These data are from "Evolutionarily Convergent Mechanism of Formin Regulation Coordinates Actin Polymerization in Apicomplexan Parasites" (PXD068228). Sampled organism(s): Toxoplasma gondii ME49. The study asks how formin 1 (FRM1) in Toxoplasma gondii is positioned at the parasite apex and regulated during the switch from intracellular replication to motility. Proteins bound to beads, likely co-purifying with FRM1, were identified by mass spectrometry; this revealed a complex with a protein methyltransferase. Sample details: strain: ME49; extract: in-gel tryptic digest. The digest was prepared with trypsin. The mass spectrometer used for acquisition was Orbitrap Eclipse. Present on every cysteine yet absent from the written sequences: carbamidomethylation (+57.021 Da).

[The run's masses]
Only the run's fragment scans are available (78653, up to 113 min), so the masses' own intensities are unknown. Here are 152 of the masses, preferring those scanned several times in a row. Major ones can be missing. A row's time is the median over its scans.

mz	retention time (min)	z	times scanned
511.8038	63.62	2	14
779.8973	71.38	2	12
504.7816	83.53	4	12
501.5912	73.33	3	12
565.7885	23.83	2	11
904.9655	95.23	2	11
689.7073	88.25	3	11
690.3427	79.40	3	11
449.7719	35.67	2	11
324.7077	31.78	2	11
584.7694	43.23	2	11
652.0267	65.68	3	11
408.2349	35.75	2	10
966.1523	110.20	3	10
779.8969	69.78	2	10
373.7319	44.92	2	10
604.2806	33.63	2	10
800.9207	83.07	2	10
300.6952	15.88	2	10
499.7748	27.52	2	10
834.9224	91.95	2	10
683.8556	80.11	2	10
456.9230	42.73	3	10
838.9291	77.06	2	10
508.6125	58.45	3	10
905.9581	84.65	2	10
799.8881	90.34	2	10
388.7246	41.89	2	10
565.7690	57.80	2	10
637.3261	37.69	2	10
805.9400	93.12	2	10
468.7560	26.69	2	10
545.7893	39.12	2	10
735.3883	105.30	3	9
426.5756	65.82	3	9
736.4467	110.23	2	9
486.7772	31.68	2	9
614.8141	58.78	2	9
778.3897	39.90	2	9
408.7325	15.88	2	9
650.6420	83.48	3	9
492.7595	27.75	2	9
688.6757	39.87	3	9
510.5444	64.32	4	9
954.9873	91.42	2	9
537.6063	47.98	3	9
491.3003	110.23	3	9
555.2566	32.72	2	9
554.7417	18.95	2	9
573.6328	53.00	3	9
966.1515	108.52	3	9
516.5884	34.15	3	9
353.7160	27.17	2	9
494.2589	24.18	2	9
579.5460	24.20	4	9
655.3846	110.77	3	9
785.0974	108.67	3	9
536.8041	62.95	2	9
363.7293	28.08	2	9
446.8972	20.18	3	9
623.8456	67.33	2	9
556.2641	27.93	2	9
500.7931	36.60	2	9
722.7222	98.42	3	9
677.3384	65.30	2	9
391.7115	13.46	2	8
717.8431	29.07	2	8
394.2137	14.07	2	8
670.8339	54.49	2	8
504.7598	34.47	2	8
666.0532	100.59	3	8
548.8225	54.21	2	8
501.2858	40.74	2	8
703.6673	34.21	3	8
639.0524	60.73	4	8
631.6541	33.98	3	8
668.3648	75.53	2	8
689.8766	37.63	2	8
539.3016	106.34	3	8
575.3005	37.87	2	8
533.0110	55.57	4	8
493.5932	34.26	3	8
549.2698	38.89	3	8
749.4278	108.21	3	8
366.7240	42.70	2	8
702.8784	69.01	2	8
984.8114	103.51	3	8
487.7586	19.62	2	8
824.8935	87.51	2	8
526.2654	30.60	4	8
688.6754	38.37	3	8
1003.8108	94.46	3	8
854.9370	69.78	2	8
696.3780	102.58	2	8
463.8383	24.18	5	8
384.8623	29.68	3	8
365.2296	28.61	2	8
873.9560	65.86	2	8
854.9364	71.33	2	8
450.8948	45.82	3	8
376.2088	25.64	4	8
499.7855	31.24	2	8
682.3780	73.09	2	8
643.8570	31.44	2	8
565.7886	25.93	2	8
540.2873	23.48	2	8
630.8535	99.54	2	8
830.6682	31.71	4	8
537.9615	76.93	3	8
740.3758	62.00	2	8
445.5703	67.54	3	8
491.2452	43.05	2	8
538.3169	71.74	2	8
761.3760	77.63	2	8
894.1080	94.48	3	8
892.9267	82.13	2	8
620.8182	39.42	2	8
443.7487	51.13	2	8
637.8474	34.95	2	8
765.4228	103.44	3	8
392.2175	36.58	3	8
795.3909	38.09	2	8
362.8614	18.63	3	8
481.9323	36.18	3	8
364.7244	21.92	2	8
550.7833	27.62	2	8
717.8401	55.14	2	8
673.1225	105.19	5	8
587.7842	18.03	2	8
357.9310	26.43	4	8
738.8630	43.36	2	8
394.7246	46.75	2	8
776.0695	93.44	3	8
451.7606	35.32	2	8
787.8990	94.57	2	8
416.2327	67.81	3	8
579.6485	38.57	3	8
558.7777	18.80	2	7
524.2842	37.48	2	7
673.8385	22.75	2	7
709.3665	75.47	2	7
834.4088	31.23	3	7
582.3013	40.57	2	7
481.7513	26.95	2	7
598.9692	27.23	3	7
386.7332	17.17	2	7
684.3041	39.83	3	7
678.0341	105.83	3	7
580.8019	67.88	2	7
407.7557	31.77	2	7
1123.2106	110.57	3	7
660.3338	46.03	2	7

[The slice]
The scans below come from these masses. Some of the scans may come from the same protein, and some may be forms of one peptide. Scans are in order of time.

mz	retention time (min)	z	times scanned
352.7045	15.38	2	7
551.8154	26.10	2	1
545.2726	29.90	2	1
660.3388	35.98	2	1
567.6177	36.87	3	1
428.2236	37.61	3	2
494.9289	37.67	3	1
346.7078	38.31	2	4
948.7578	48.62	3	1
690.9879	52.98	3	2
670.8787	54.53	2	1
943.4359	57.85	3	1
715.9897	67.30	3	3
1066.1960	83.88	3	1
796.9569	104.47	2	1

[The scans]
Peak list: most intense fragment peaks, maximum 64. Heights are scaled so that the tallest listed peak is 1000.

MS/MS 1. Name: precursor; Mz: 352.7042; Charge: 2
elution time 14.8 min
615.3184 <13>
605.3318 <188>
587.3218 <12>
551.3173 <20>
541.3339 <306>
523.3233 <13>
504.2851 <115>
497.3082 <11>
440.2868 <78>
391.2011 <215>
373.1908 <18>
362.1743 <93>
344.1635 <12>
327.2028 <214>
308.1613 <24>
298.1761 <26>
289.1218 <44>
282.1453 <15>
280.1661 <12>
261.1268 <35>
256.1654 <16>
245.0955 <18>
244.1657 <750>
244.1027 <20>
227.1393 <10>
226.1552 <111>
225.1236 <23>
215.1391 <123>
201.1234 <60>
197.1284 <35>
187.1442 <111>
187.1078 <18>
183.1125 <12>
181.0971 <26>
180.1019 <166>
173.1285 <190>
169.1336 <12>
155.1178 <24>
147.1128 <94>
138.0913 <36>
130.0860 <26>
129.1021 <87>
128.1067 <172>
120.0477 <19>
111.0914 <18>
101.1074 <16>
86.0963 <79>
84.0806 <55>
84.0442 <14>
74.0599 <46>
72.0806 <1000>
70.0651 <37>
Matched peaks: -
Possible identities: unidentified

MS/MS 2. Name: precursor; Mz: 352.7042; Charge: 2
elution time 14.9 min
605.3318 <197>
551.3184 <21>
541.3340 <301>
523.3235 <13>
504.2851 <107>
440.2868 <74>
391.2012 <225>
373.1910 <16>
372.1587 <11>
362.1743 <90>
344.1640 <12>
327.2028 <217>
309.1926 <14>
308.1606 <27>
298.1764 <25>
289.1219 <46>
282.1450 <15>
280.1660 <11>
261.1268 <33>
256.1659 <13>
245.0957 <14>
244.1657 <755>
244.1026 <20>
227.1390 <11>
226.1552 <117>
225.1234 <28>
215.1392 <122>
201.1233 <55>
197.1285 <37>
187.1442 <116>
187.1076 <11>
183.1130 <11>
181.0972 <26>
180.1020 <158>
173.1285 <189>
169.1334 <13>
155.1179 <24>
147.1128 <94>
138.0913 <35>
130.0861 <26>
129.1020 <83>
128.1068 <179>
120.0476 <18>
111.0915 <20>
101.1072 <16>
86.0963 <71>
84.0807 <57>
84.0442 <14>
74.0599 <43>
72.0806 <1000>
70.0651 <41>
Matched peaks: -
Possible identities: not identified

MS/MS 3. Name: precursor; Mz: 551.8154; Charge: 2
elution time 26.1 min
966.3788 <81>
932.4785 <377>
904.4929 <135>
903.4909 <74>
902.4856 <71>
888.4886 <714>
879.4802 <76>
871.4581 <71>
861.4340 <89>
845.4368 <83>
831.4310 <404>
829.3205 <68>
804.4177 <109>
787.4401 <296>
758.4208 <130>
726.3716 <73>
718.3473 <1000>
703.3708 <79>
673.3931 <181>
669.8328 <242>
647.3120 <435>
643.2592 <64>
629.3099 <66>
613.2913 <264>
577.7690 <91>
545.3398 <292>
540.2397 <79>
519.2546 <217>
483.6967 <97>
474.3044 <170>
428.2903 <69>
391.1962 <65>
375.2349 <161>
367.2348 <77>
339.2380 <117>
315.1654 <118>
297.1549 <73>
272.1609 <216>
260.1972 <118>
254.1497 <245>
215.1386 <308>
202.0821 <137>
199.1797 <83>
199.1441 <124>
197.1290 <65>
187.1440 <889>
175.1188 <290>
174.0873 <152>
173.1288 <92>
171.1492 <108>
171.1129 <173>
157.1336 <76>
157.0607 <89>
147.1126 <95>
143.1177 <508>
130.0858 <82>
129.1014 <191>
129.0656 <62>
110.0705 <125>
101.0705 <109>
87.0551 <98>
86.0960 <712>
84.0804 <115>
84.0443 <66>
Matched peaks:
175.1188 y(1)+
375.2349 y(3)+
474.3044 y(4)+
545.3398 y(5)+
673.3931 y(6)+
787.4401 y(7)+
888.4886 y(8)+
215.1386 b(2)+
871.4581 y(8)-NH3+
197.1290 b(2)-H2O+
187.1440 a(2)+
84.0443 imm Q-NH3
86.0960 imm L/I
87.0551 imm N
101.0705 imm Q
Possible identities:
1. TLTNQAVTVR (99%)
From: Protein CASP (TGME49_278890, A0A125YWA6)
Probable second peptide in the scan: GLTLAQQTDR [z=2] - b(2)+ 171.1129, b(3)+ 272.1609, y(3)+ 391.1962, y(4)+ 519.2546, y(5)+ 647.3120, y(6)+ 718.3473, y(7)+ 831.4310, y(8)+ 932.4785

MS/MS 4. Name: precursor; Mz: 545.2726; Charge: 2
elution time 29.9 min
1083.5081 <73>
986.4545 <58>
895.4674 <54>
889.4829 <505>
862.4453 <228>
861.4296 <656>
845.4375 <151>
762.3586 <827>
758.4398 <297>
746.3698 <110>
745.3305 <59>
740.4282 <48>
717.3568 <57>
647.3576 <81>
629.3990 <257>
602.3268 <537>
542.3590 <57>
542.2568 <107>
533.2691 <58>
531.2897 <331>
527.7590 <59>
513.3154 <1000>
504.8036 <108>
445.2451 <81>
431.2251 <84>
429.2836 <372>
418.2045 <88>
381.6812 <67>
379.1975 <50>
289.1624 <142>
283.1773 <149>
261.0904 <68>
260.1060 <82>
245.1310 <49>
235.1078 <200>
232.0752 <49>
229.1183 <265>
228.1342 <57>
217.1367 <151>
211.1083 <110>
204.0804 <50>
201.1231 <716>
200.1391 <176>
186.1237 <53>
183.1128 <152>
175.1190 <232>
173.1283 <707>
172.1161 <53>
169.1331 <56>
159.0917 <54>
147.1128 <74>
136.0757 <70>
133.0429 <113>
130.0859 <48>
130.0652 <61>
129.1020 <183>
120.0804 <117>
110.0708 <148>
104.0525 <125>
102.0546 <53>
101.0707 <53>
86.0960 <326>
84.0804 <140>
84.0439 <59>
Matched peaks:
175.1190 y(1)+
289.1624 y(2)+
418.2045 y(3)+
531.2897 y(4)+
602.3268 y(5)+
762.3586 y(6)+
381.6812 y(6)++
861.4296 y(7)+
229.1183 b(2)+
745.3305 y(6)-NH3+
211.1083 b(2)-H2O+
102.0546 a(1)+
201.1231 a(2)+
84.0439 imm E-H2O
86.0960 imm L/I
133.0429 imm C(cam)
Possible identities:
1. EVVCALENR (99%)
From: Protein CASP (TGME49_278890, A0A125YWA6)

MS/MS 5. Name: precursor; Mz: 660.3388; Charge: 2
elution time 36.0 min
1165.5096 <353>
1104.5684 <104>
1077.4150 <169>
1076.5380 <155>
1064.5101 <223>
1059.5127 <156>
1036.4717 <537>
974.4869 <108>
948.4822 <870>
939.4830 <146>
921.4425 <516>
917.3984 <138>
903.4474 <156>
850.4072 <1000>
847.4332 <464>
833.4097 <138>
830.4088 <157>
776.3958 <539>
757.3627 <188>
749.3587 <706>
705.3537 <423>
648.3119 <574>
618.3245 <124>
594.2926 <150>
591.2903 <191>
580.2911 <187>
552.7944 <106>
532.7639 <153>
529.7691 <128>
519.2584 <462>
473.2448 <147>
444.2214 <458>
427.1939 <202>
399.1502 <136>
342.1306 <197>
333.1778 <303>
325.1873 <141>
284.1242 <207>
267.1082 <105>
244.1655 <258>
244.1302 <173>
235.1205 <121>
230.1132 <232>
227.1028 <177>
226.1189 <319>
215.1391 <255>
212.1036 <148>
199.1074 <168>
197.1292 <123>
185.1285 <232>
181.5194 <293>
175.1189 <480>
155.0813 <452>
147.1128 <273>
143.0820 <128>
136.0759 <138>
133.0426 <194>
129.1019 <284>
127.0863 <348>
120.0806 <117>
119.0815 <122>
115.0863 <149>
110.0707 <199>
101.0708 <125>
Matched peaks:
147.1128 y(1)+
333.1778 y(3)+
519.2584 y(4)+
618.3245 y(5)+
705.3537 y(6)+
776.3958 y(7)+
847.4332 y(8)+
948.4822 y(9)+
1076.5380 y(10)+
143.0820 b(2)+
244.1302 b(3)+
129.1019 y(1)-H2O+
830.4088 y(8)-NH3+
1059.5127 y(10)-NH3+
529.7691 y(10)-H2O++
580.2911 y(11)-H2O++
226.1189 b(3)-H2O+
115.0863 a(2)+
212.1036 int AAS-H2O
230.1132 int AAS
101.0708 imm Q
Possible identities:
1. AATQTAASVWGEK (99%)
From: Protein CASP (TGME49_278890, A0A125YWA6)

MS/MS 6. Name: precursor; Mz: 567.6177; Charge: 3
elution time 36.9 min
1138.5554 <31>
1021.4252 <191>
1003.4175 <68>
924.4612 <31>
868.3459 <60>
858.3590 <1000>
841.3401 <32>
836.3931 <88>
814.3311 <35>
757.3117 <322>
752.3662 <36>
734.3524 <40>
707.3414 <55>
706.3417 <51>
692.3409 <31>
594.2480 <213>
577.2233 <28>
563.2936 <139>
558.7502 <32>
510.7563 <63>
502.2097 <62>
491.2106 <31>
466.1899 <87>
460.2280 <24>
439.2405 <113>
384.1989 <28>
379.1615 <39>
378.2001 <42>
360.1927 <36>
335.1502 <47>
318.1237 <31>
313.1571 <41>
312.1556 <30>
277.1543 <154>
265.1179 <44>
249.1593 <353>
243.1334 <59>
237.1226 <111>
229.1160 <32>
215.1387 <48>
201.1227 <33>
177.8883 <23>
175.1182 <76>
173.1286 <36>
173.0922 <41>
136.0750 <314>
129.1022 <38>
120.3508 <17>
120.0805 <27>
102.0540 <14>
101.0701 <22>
Matched peaks:
175.1182 y(1)+
563.2936 y(5)+
692.3409 y(6)+
836.3931 y(8)+
439.2405 b(4)+
752.3662 b(7)+
1138.5554 b(11)+
734.3524 b(7)-H2O+
101.0701 imm Q
102.0540 imm E
120.0805 imm F
Possible identities:
1. RGPQPESLGSEPSGFR (90%)
From: Uncharacterized protein (TGME49_225870, S8G5V4)
Probable second peptide in the scan: LYTYQMCR [z=2] - b(2)+ 277.1543, y(2)+ 335.1502, b(3)+ 378.2001, y(3)+ 466.1899, y(4)+ 594.2480, y(5)+ 757.3117, y(6)+ 858.3590, y(7)+ 1021.4252

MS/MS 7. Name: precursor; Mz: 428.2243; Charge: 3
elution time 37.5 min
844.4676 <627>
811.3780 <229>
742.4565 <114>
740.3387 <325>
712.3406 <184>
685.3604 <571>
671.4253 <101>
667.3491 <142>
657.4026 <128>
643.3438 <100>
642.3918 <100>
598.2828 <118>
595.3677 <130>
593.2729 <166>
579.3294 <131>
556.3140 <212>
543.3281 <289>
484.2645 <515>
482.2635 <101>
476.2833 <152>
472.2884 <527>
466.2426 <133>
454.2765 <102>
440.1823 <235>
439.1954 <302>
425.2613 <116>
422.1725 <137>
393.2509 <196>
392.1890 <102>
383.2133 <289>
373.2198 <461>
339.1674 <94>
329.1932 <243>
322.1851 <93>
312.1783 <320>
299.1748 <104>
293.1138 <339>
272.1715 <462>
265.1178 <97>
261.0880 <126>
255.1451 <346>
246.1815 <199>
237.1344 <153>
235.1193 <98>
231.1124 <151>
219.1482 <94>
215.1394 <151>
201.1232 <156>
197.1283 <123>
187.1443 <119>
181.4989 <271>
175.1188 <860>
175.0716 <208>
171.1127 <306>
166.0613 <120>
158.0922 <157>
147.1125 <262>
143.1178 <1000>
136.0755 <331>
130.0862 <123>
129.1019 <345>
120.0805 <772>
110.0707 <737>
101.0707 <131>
Matched peaks:
175.1188 y(1)+
272.1715 y(2)+
373.2198 y(3)+
472.2884 y(4)+
543.3281 y(5)+
844.4676 y(8)+
439.1954 b(4)+
593.2729 b(6)+
740.3387 b(7)+
811.3780 b(8)+
158.0922 y(1)-NH3+
255.1451 y(2)-NH3+
454.2765 y(4)-H2O+
482.2635 y(9)-H2O++
175.0716 a(2)+
712.3406 a(7)+
143.1178 int AV-CO
171.1127 int AV
201.1232 int VT
235.1193 int HP
237.1344 int VH
110.0707 imm H
120.0805 imm F
Possible identities:
1. DSVHPGFAVTPR (99%)
From: Uncharacterized protein (TGME49_225870, S8G5V4)

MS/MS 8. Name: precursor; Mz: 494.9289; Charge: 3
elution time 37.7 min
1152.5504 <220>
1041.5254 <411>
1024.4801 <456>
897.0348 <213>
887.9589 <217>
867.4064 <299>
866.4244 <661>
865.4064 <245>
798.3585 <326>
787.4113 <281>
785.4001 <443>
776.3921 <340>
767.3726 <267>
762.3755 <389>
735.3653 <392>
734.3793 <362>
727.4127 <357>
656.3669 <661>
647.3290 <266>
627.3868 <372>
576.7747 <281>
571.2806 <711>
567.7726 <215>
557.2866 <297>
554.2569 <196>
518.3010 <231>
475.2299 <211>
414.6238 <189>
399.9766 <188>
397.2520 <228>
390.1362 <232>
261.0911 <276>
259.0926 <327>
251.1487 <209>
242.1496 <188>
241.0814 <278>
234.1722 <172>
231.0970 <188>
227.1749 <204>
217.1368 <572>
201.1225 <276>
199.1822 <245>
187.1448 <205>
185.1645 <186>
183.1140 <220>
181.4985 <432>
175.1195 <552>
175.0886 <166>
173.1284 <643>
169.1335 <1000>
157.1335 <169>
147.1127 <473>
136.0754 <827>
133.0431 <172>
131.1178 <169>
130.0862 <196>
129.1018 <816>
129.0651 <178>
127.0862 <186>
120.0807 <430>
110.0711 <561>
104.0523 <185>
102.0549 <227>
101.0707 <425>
Matched peaks:
147.1127 y(1)+
397.2520 y(3)+
557.2866 y(4)+
656.3669 y(5)+
785.4001 y(6)+
1041.5254 y(8)+
201.1225 b(2)+
129.1018 y(1)-H2O+
130.0862 y(1)-NH3+
767.3726 y(6)-H2O+
1024.4801 y(8)-NH3+
1152.5504 y(9)-NH3+
576.7747 y(9)-NH3++
183.1140 b(2)-H2O+
173.1284 a(2)+
101.0707 imm Q
102.0549 imm E
110.0711 imm H
133.0431 imm C(cam)
Possible identities:
1. LSLQQQEVCHLK (99%)
From: Protein CASP (TGME49_278890, A0A125YWA6)

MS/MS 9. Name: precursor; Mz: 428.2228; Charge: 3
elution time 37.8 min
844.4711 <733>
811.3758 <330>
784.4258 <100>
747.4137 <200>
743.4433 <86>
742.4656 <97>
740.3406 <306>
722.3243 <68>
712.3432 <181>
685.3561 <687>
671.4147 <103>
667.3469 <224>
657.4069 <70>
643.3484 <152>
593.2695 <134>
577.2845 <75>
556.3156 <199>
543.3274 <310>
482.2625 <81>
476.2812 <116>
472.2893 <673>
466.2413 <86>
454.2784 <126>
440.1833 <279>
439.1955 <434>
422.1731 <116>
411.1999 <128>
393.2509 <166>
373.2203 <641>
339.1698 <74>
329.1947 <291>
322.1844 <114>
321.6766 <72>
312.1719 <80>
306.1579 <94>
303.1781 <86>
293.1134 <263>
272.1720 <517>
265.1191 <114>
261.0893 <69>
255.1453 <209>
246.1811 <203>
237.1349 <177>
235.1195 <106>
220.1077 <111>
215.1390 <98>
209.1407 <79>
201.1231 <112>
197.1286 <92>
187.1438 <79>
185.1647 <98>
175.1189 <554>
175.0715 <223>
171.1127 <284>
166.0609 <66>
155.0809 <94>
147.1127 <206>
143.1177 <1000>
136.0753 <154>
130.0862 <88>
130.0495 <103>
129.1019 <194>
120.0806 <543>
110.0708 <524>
Same precursor as scan 7 and at about the same time. Shared peaks include that scan's b(7)+, b(8)+, y(1)+, y(2)+, y(3)+, y(4)+, y(5)+ and y(8)+.
Matched peaks:
175.1189 y(1)+
272.1720 y(2)+
373.2203 y(3)+
472.2893 y(4)+
543.3274 y(5)+
747.4137 y(7)+
844.4711 y(8)+
439.1955 b(4)+
593.2695 b(6)+
740.3406 b(7)+
811.3758 b(8)+
255.1453 y(2)-NH3+
454.2784 y(4)-H2O+
482.2625 y(9)-H2O++
722.3243 b(7)-H2O+
175.0715 a(2)+
411.1999 a(4)+
712.3432 a(7)+
155.0809 int PG
201.1231 int VT
209.1407 int VH-CO
235.1195 int HP
237.1349 int VH
110.0708 imm H
120.0806 imm F
Possible identities:
1. DSVHPGFAVTPR (99%)
From: Uncharacterized protein (TGME49_225870, S8G5V4)
Probable second peptide in the scan: AVEYFVK [z=2] - y(1)+ 147.1127, b(2)+ 171.1127, y(2)+ 246.1811, y(3)+ 393.2509, y(4)+ 556.3156, y(5)+ 685.3561, y(6)+ 784.4258

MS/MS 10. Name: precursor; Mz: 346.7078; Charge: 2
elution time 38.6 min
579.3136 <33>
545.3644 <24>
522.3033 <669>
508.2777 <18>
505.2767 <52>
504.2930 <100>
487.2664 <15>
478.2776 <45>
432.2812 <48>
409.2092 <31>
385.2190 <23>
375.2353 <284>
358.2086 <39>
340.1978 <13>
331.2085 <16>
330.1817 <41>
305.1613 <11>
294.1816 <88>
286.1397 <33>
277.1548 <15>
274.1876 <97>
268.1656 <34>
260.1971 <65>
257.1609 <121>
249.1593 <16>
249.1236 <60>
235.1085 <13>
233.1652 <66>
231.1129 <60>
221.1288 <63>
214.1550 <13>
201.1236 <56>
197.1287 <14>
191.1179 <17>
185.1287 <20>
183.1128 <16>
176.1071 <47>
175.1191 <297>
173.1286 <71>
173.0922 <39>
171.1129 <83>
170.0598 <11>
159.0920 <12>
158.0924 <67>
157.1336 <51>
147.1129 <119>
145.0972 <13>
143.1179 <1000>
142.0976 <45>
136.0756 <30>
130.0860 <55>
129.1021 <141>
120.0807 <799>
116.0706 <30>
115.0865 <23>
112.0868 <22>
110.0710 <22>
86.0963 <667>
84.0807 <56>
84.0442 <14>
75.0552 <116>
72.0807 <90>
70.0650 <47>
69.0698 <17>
Matched peaks: -
Possible identities: unassigned

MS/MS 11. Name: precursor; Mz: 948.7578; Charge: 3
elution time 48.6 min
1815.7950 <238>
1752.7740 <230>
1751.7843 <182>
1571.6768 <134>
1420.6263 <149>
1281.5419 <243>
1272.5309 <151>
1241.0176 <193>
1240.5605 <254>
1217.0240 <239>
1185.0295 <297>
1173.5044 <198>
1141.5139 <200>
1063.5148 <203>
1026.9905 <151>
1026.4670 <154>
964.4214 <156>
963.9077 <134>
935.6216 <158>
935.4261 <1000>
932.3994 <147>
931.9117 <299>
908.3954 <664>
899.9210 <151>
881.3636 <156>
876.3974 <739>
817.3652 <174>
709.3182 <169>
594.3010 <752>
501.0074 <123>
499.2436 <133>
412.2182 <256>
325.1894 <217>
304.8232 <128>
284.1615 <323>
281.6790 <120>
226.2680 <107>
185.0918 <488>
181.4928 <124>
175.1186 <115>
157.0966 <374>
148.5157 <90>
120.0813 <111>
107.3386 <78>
Matched peaks:
175.1186 y(1)+
594.3010 y(5)+
709.3182 y(6)+
935.4261 y(8)+
1063.5148 y(9)+
1571.6768 y(14)+
1815.7950 y(16)+
908.3954 y(16)++
1173.5044 y(21)++
1217.0240 y(22)++
185.0918 b(2)+
284.1615 b(3)+
412.2182 b(4)+
499.2436 b(5)+
1420.6263 y(13)-CH4SO+
1751.7843 y(16)-CH4SO+
876.3974 y(16)-CH4SO++
963.9077 y(17)-NH3++
1141.5139 y(21)-CH4SO++
1185.0295 y(22)-CH4SO++
1272.5309 y(23)-NH3++
157.0966 a(2)+
325.1894 int PVQ
120.0813 imm F
1752.7740 y(16)-CH4SO+ isotope
Possible identities:
1. SPVQSTETAQPFSGCGM(ox)KPEDSGQFR (90%)
From: Uncharacterized protein (TGME49_225870, S8G5V4)

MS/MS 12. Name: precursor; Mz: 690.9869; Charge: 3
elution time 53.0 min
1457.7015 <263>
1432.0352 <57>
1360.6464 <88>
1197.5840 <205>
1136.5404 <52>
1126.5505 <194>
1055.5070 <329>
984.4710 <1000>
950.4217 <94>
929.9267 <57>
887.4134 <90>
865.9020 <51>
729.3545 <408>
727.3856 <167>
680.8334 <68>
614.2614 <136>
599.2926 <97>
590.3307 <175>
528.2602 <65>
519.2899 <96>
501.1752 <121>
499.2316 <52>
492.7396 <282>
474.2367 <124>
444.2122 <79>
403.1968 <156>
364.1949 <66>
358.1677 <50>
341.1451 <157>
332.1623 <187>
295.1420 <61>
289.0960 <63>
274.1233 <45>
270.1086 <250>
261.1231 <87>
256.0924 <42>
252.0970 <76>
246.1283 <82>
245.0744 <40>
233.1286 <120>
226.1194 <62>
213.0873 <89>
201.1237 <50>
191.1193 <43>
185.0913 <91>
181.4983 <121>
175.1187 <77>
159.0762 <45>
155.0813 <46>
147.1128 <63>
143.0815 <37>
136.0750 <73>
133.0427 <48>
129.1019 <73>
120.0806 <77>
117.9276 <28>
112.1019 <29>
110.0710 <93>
Matched peaks:
175.1187 y(1)+
519.2899 y(5)+
590.3307 y(6)+
727.3856 y(7)+
364.1949 y(7)++
887.4134 y(8)+
444.2122 y(8)++
984.4710 y(9)+
492.7396 y(9)++
1055.5070 y(10)+
528.2602 y(10)++
1126.5505 y(11)+
1197.5840 y(12)+
599.2926 y(12)++
1360.6464 y(13)+
680.8334 y(13)++
1457.7015 y(14)+
729.3545 y(14)++
865.9020 y(16)++
929.9267 y(18)++
213.0873 b(2)+
270.1086 b(3)+
341.1451 b(4)+
501.1752 b(5)+
614.2614 b(6)+
252.0970 b(3)-H2O+
185.0913 a(2)+
143.0815 int AA
155.0813 int PG
159.0762 int AS
226.1194 int PGA
233.1286 int PY-CO
246.1283 int CL-CO
261.1231 int PY
274.1233 int CL
289.0960 int GAC
332.1623 int PYA
403.1968 int PYAA
474.2367 int PYAAA
499.2316 int PGACL
110.0710 imm H
133.0427 imm C(cam)
136.0750 imm Y
Possible identities:
1. DPGACLPYAAAPCHASASVR (99%)
From: Uncharacterized protein (TGME49_225870, S8G5V4)

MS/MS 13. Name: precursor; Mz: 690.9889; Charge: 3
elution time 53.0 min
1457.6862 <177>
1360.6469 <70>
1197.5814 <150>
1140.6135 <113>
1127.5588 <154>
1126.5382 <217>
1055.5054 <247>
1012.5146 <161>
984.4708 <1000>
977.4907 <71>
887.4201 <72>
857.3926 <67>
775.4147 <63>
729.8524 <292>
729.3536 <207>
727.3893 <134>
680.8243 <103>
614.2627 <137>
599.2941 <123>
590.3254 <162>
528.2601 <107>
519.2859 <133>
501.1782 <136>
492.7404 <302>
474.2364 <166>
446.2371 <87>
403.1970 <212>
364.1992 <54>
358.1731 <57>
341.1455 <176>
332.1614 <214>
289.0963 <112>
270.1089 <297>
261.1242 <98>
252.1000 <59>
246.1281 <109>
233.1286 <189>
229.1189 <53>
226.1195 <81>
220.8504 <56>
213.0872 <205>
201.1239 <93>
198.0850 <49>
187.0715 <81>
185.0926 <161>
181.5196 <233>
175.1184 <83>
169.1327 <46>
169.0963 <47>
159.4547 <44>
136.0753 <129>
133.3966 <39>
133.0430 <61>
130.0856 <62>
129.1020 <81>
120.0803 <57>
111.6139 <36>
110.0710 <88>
The same precursor as scan 12 and at about the same time. The peaks in common include that scan's y(10)++, y(11)+, y(12)+, y(12)++, y(13)+, y(13)++, y(14)+ and y(14)++.
Matched peaks:
175.1184 y(1)+
519.2859 y(5)+
590.3254 y(6)+
727.3893 y(7)+
364.1992 y(7)++
887.4201 y(8)+
984.4708 y(9)+
492.7404 y(9)++
1055.5054 y(10)+
528.2601 y(10)++
1126.5382 y(11)+
1197.5814 y(12)+
599.2941 y(12)++
1360.6469 y(13)+
680.8243 y(13)++
1457.6862 y(14)+
729.3536 y(14)++
213.0872 b(2)+
270.1089 b(3)+
341.1455 b(4)+
501.1782 b(5)+
614.2627 b(6)+
857.3926 y(16)-NH3++
252.1000 b(3)-H2O+
185.0926 a(2)+
169.0963 int AP
226.1195 int PGA
233.1286 int PY-CO
261.1242 int PY
289.0963 int GAC
332.1614 int PYA
403.1970 int PYAA
474.2364 int PYAAA
110.0710 imm H
133.0430 imm C(cam)
136.0753 imm Y
729.8524 y(14)++ isotope
Possible identities:
1. DPGACLPYAAAPCHASASVR (99%)
From: Uncharacterized protein (TGME49_225870, S8G5V4)

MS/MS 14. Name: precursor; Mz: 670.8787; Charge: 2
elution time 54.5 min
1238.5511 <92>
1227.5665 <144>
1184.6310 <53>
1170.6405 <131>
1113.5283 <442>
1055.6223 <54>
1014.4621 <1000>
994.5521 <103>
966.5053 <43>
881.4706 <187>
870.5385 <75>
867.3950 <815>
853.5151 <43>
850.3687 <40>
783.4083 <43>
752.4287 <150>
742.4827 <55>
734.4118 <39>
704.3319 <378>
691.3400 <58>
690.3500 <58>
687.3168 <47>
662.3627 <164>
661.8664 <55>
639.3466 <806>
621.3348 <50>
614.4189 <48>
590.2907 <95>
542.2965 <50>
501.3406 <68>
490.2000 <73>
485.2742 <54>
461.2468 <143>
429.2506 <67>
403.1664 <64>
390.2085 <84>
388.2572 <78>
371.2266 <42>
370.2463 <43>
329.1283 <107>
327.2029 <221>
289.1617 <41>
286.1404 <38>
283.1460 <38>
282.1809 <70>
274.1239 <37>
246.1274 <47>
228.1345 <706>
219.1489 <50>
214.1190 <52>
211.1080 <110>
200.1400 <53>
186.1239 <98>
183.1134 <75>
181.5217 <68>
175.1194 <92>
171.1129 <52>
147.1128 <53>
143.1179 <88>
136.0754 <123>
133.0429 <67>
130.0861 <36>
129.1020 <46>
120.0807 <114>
Matched peaks:
147.1128 y(1)+
388.2572 y(3)+
501.3406 y(4)+
614.4189 y(5)+
742.4827 y(6)+
870.5385 y(7)+
1055.6223 y(9)+
1170.6405 y(10)+
171.1129 b(2)+
286.1404 b(3)+
129.1020 y(1)-H2O+
130.0861 y(1)-NH3+
370.2463 y(3)-H2O+
371.2266 y(3)-NH3+
853.5151 y(7)-NH3+
143.1179 a(2)+
662.3627 prec-NH3++
Possible identities:
1. VADGQQQLLQLK (90%)
From: Protein CASP (TGME49_278890, A0A125YWA6)
Probable second peptide in the scan: INVFYNEATGGR [z=2] - y(1)+ 175.1194, b(2)+ 228.1345, y(3)+ 289.1617, b(3)+ 327.2029, y(4)+ 390.2085, y(5)+ 461.2468, y(6)+ 590.2907, y(7)+ 704.3319, y(8)+ 867.3950, y(9)+ 1014.4621, y(10)+ 1113.5283

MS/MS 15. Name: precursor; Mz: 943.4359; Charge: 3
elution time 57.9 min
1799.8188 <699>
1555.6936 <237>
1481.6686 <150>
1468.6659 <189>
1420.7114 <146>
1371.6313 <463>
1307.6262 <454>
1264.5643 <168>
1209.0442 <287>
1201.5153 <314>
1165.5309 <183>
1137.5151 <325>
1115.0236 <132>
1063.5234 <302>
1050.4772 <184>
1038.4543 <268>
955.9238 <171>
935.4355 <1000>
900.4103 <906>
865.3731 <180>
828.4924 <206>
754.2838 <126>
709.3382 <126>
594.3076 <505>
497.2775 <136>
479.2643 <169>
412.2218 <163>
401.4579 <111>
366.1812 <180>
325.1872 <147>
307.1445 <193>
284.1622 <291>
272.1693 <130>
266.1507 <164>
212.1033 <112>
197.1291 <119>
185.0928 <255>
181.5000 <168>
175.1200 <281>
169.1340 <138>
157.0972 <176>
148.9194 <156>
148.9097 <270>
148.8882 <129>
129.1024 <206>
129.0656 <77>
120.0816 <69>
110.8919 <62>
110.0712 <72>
Relative to scan 11, the neutral mass is about 15.97 Da lighter. The peaks in common include scan 11's b(2)+, b(3)+, b(4)+, y(1)+, y(5)+, y(8)+ and y(9)+. Moved by the same mass, divided by the ion's charge: that scan's y(14)+ to 1555.6936, y(16)+ to 1799.8188, y(16)++ to 900.4103, y(21)++ to 1165.5309, y(22)++ to 1209.0442.
Matched peaks:
175.1200 y(1)+
594.3076 y(5)+
709.3382 y(6)+
935.4355 y(8)+
1063.5234 y(9)+
1468.6659 y(13)+
1555.6936 y(14)+
1799.8188 y(16)+
900.4103 y(16)++
1050.4772 y(19)++
1115.0236 y(20)++
1165.5309 y(21)++
1209.0442 y(22)++
185.0928 b(2)+
284.1622 b(3)+
412.2218 b(4)+
955.9238 y(17)-NH3++
1264.5643 y(23)-NH3++
266.1507 b(3)-H2O+
157.0972 a(2)+
169.1340 int PV-CO
197.1291 int PV
120.0816 imm F
Possible identities:
1. SPVQSTETAQPFSGCGMKPEDSGQFR (90%)
From: Uncharacterized protein (TGME49_225870, S8G5V4)

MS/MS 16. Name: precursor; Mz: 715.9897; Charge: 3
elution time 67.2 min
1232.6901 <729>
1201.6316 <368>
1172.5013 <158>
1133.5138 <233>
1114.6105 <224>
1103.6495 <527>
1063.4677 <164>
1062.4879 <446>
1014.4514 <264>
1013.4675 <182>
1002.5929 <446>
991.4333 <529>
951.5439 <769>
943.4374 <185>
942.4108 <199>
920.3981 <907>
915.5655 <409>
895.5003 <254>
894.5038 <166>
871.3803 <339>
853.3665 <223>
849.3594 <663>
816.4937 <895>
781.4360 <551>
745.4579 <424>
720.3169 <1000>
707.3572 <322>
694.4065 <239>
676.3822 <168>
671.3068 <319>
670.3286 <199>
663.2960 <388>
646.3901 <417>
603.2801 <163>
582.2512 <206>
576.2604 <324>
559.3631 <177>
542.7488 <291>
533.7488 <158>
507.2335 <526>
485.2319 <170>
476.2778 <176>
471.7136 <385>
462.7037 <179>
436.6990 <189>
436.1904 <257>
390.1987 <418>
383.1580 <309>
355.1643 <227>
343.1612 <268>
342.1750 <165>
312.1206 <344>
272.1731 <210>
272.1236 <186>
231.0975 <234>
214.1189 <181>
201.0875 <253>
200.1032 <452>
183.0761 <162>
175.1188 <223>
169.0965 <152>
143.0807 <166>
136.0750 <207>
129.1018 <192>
Matched peaks:
390.1987 y(4)+
576.2604 y(6)+
663.2960 y(7)+
720.3169 y(8)+
849.3594 y(9)+
920.3981 y(10)+
991.4333 y(11)+
1133.5138 y(13)+
671.3068 b(7)+
871.3803 b(9)+
942.4108 b(10)+
129.1018 y(1)-H2O+
312.1206 b(3)-H2O+
383.1580 b(4)-H2O+
582.2512 b(6)-H2O+
853.3665 b(9)-H2O+
231.0975 a(2)+
214.1189 int AAA
272.1236 int EAA
342.1750 int AAQA
343.1612 int AAAE
Possible identities:
1. EEAAQAAAEAAAAAAEGSGEGGEK (98%)
From: Uncharacterized protein (TGME49_225870, S8G5V4)

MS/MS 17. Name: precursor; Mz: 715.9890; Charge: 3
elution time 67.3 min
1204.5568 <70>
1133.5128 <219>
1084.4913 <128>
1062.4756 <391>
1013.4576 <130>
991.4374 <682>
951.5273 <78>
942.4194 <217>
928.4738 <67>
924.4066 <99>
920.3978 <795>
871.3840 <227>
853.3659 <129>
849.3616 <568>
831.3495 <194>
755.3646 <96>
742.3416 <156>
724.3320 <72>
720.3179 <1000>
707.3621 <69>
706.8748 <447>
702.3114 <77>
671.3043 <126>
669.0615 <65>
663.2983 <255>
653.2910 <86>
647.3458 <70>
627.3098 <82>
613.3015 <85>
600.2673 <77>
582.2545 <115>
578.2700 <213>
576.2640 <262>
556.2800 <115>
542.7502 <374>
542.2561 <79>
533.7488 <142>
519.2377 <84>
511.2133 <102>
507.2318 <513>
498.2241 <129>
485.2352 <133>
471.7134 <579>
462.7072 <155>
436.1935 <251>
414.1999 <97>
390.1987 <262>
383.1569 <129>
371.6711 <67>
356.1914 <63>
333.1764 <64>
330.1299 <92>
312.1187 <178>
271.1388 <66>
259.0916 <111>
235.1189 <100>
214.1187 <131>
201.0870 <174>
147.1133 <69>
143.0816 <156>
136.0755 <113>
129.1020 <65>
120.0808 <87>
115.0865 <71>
The same precursor as scan 16 and at about the same time. Recurring here: that scan's y(4)+, y(6)+, y(7)+, y(8)+, y(9)+, y(10)+, y(11)+ and y(13)+.
Matched peaks:
147.1133 y(1)+
333.1764 y(3)+
390.1987 y(4)+
519.2377 y(5)+
576.2640 y(6)+
663.2983 y(7)+
720.3179 y(8)+
849.3616 y(9)+
920.3978 y(10)+
991.4374 y(11)+
1062.4756 y(12)+
1133.5128 y(13)+
1204.5568 y(14)+
259.0916 b(2)+
330.1299 b(3)+
600.2673 b(6)+
671.3043 b(7)+
742.3416 b(8)+
871.3840 b(9)+
942.4194 b(10)+
1013.4576 b(11)+
1084.4913 b(12)+
129.1020 y(1)-H2O+
702.3114 y(8)-H2O+
831.3495 y(9)-H2O+
312.1187 b(3)-H2O+
383.1569 b(4)-H2O+
511.2133 b(5)-H2O+
582.2545 b(6)-H2O+
653.2910 b(7)-H2O+
724.3320 b(8)-H2O+
853.3659 b(9)-H2O+
924.4066 b(10)-H2O+
115.0865 int AA-CO
143.0816 int AA
201.0870 int EA
214.1187 int AAA
271.1388 int AAQ
Possible identities:
1. EEAAQAAAEAAAAAAEGSGEGGEK (99%)
From: Uncharacterized protein (TGME49_225870, S8G5V4)

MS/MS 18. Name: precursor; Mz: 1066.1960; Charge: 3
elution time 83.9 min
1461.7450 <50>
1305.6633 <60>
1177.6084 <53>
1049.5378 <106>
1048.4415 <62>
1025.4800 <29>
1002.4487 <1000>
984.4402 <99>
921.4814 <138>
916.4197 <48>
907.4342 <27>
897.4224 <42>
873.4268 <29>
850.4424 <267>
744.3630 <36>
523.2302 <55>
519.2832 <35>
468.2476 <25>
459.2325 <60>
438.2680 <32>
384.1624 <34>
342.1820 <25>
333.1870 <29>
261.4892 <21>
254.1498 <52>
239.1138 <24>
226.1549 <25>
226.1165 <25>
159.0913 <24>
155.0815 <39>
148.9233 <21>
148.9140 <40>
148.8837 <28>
Matched peaks:
333.1870 y(3)+
519.2832 y(5)+
850.4424 y(8)+
921.4814 y(9)+
1049.5378 y(10)+
1177.6084 y(11)+
1305.6633 y(12)+
1461.7450 y(14)+
438.2680 b(5)+
226.1165 int APG
254.1498 int PGV
159.0913 imm W
Possible identities:
1. IAPGVPTEGVCPQGVSWGVQQQAPAYSVASR (90%)
From: Uncharacterized protein (TGME49_225870, S8G5V4)

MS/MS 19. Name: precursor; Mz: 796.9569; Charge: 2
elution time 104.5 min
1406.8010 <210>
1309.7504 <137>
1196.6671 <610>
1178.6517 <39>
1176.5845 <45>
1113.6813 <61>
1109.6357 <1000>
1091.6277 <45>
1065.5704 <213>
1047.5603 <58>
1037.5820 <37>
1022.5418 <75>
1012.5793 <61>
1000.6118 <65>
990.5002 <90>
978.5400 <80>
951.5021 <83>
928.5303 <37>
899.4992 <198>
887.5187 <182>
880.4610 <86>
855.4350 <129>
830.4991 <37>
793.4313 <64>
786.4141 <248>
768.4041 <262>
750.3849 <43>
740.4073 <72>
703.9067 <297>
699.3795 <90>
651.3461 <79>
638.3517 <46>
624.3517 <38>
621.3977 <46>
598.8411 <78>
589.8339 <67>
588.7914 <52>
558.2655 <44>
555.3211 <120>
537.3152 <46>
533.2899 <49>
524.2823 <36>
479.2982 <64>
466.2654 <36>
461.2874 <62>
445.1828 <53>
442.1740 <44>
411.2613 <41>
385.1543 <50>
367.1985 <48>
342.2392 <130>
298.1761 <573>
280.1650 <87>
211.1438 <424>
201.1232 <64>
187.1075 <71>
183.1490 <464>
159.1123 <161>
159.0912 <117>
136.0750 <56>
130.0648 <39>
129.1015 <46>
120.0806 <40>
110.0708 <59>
Matched peaks:
342.2392 y(3)+
479.2982 y(4)+
699.3795 y(6)+
786.4141 y(7)+
899.4992 y(8)+
1012.5793 y(9)+
1109.6357 y(10)+
555.3211 y(10)++
1196.6671 y(11)+
598.8411 y(11)++
1309.7504 y(12)+
1406.8010 y(13)+
703.9067 y(13)++
187.1075 b(2)+
461.2874 y(4)-H2O+
768.4041 y(7)-H2O+
1091.6277 y(10)-H2O+
1178.6517 y(11)-H2O+
589.8339 y(11)-H2O++
466.2654 b(5)-H2O+
159.1123 a(2)+
183.1490 int PL-CO
201.1232 int LS
211.1438 int PL
280.1650 int PLS-H2O
298.1761 int PLS
411.2613 int LSPL
445.1828 int SGYH
621.3977 int PLSPLL
110.0708 imm H
136.0750 imm Y
Possible identities:
1. SVPLSPLLSGYHPLL (99%)
From: Uncharacterized protein (TGME49_225870, S8G5V4)

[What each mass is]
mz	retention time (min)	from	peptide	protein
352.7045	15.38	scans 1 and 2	unlabelled	-
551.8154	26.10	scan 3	TLTNQAVTVR	Protein CASP (A0A125YWA6)
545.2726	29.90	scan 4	EVVCALENR	Protein CASP (A0A125YWA6)
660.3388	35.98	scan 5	AATQTAASVWGEK	Protein CASP (A0A125YWA6)
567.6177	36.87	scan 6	RGPQPESLGSEPSGFR	Uncharacterized protein (S8G5V4)
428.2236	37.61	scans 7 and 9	DSVHPGFAVTPR	Uncharacterized protein (S8G5V4)
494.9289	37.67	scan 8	LSLQQQEVCHLK	Protein CASP (A0A125YWA6)
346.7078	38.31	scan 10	unlabelled	-
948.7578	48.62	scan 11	SPVQSTETAQPFSGCGM(ox)KPEDSGQFR	Uncharacterized protein (S8G5V4)
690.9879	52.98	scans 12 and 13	DPGACLPYAAAPCHASASVR	Uncharacterized protein (S8G5V4)
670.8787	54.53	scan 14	VADGQQQLLQLK	Protein CASP (A0A125YWA6)
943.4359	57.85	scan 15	SPVQSTETAQPFSGCGMKPEDSGQFR	Uncharacterized protein (S8G5V4)
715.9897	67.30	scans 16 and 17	EEAAQAAAEAAAAAAEGSGEGGEK	Uncharacterized protein (S8G5V4)
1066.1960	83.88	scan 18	IAPGVPTEGVCPQGVSWGVQQQAPAYSVASR	Uncharacterized protein (S8G5V4)
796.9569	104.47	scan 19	SVPLSPLLSGYHPLL	Uncharacterized protein (S8G5V4)

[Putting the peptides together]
- Scans 3, 4, 5, 8 and 14: 5 peptides of Protein CASP (TGME49_278890, A0A125YWA6). These scans cover residues 430-439, 503-514, 702-710, 781-792 and 891-903 of its 1103 residues.
- Scans 6, 7, 9, 11, 12, 13, 15, 16, 17, 18 and 19: 7 peptides of Uncharacterized protein (TGME49_225870, S8G5V4). These scans cover residues 616-631, 671-682, 940-963, 1126-1202 and 1565-1579 of its 1579 residues.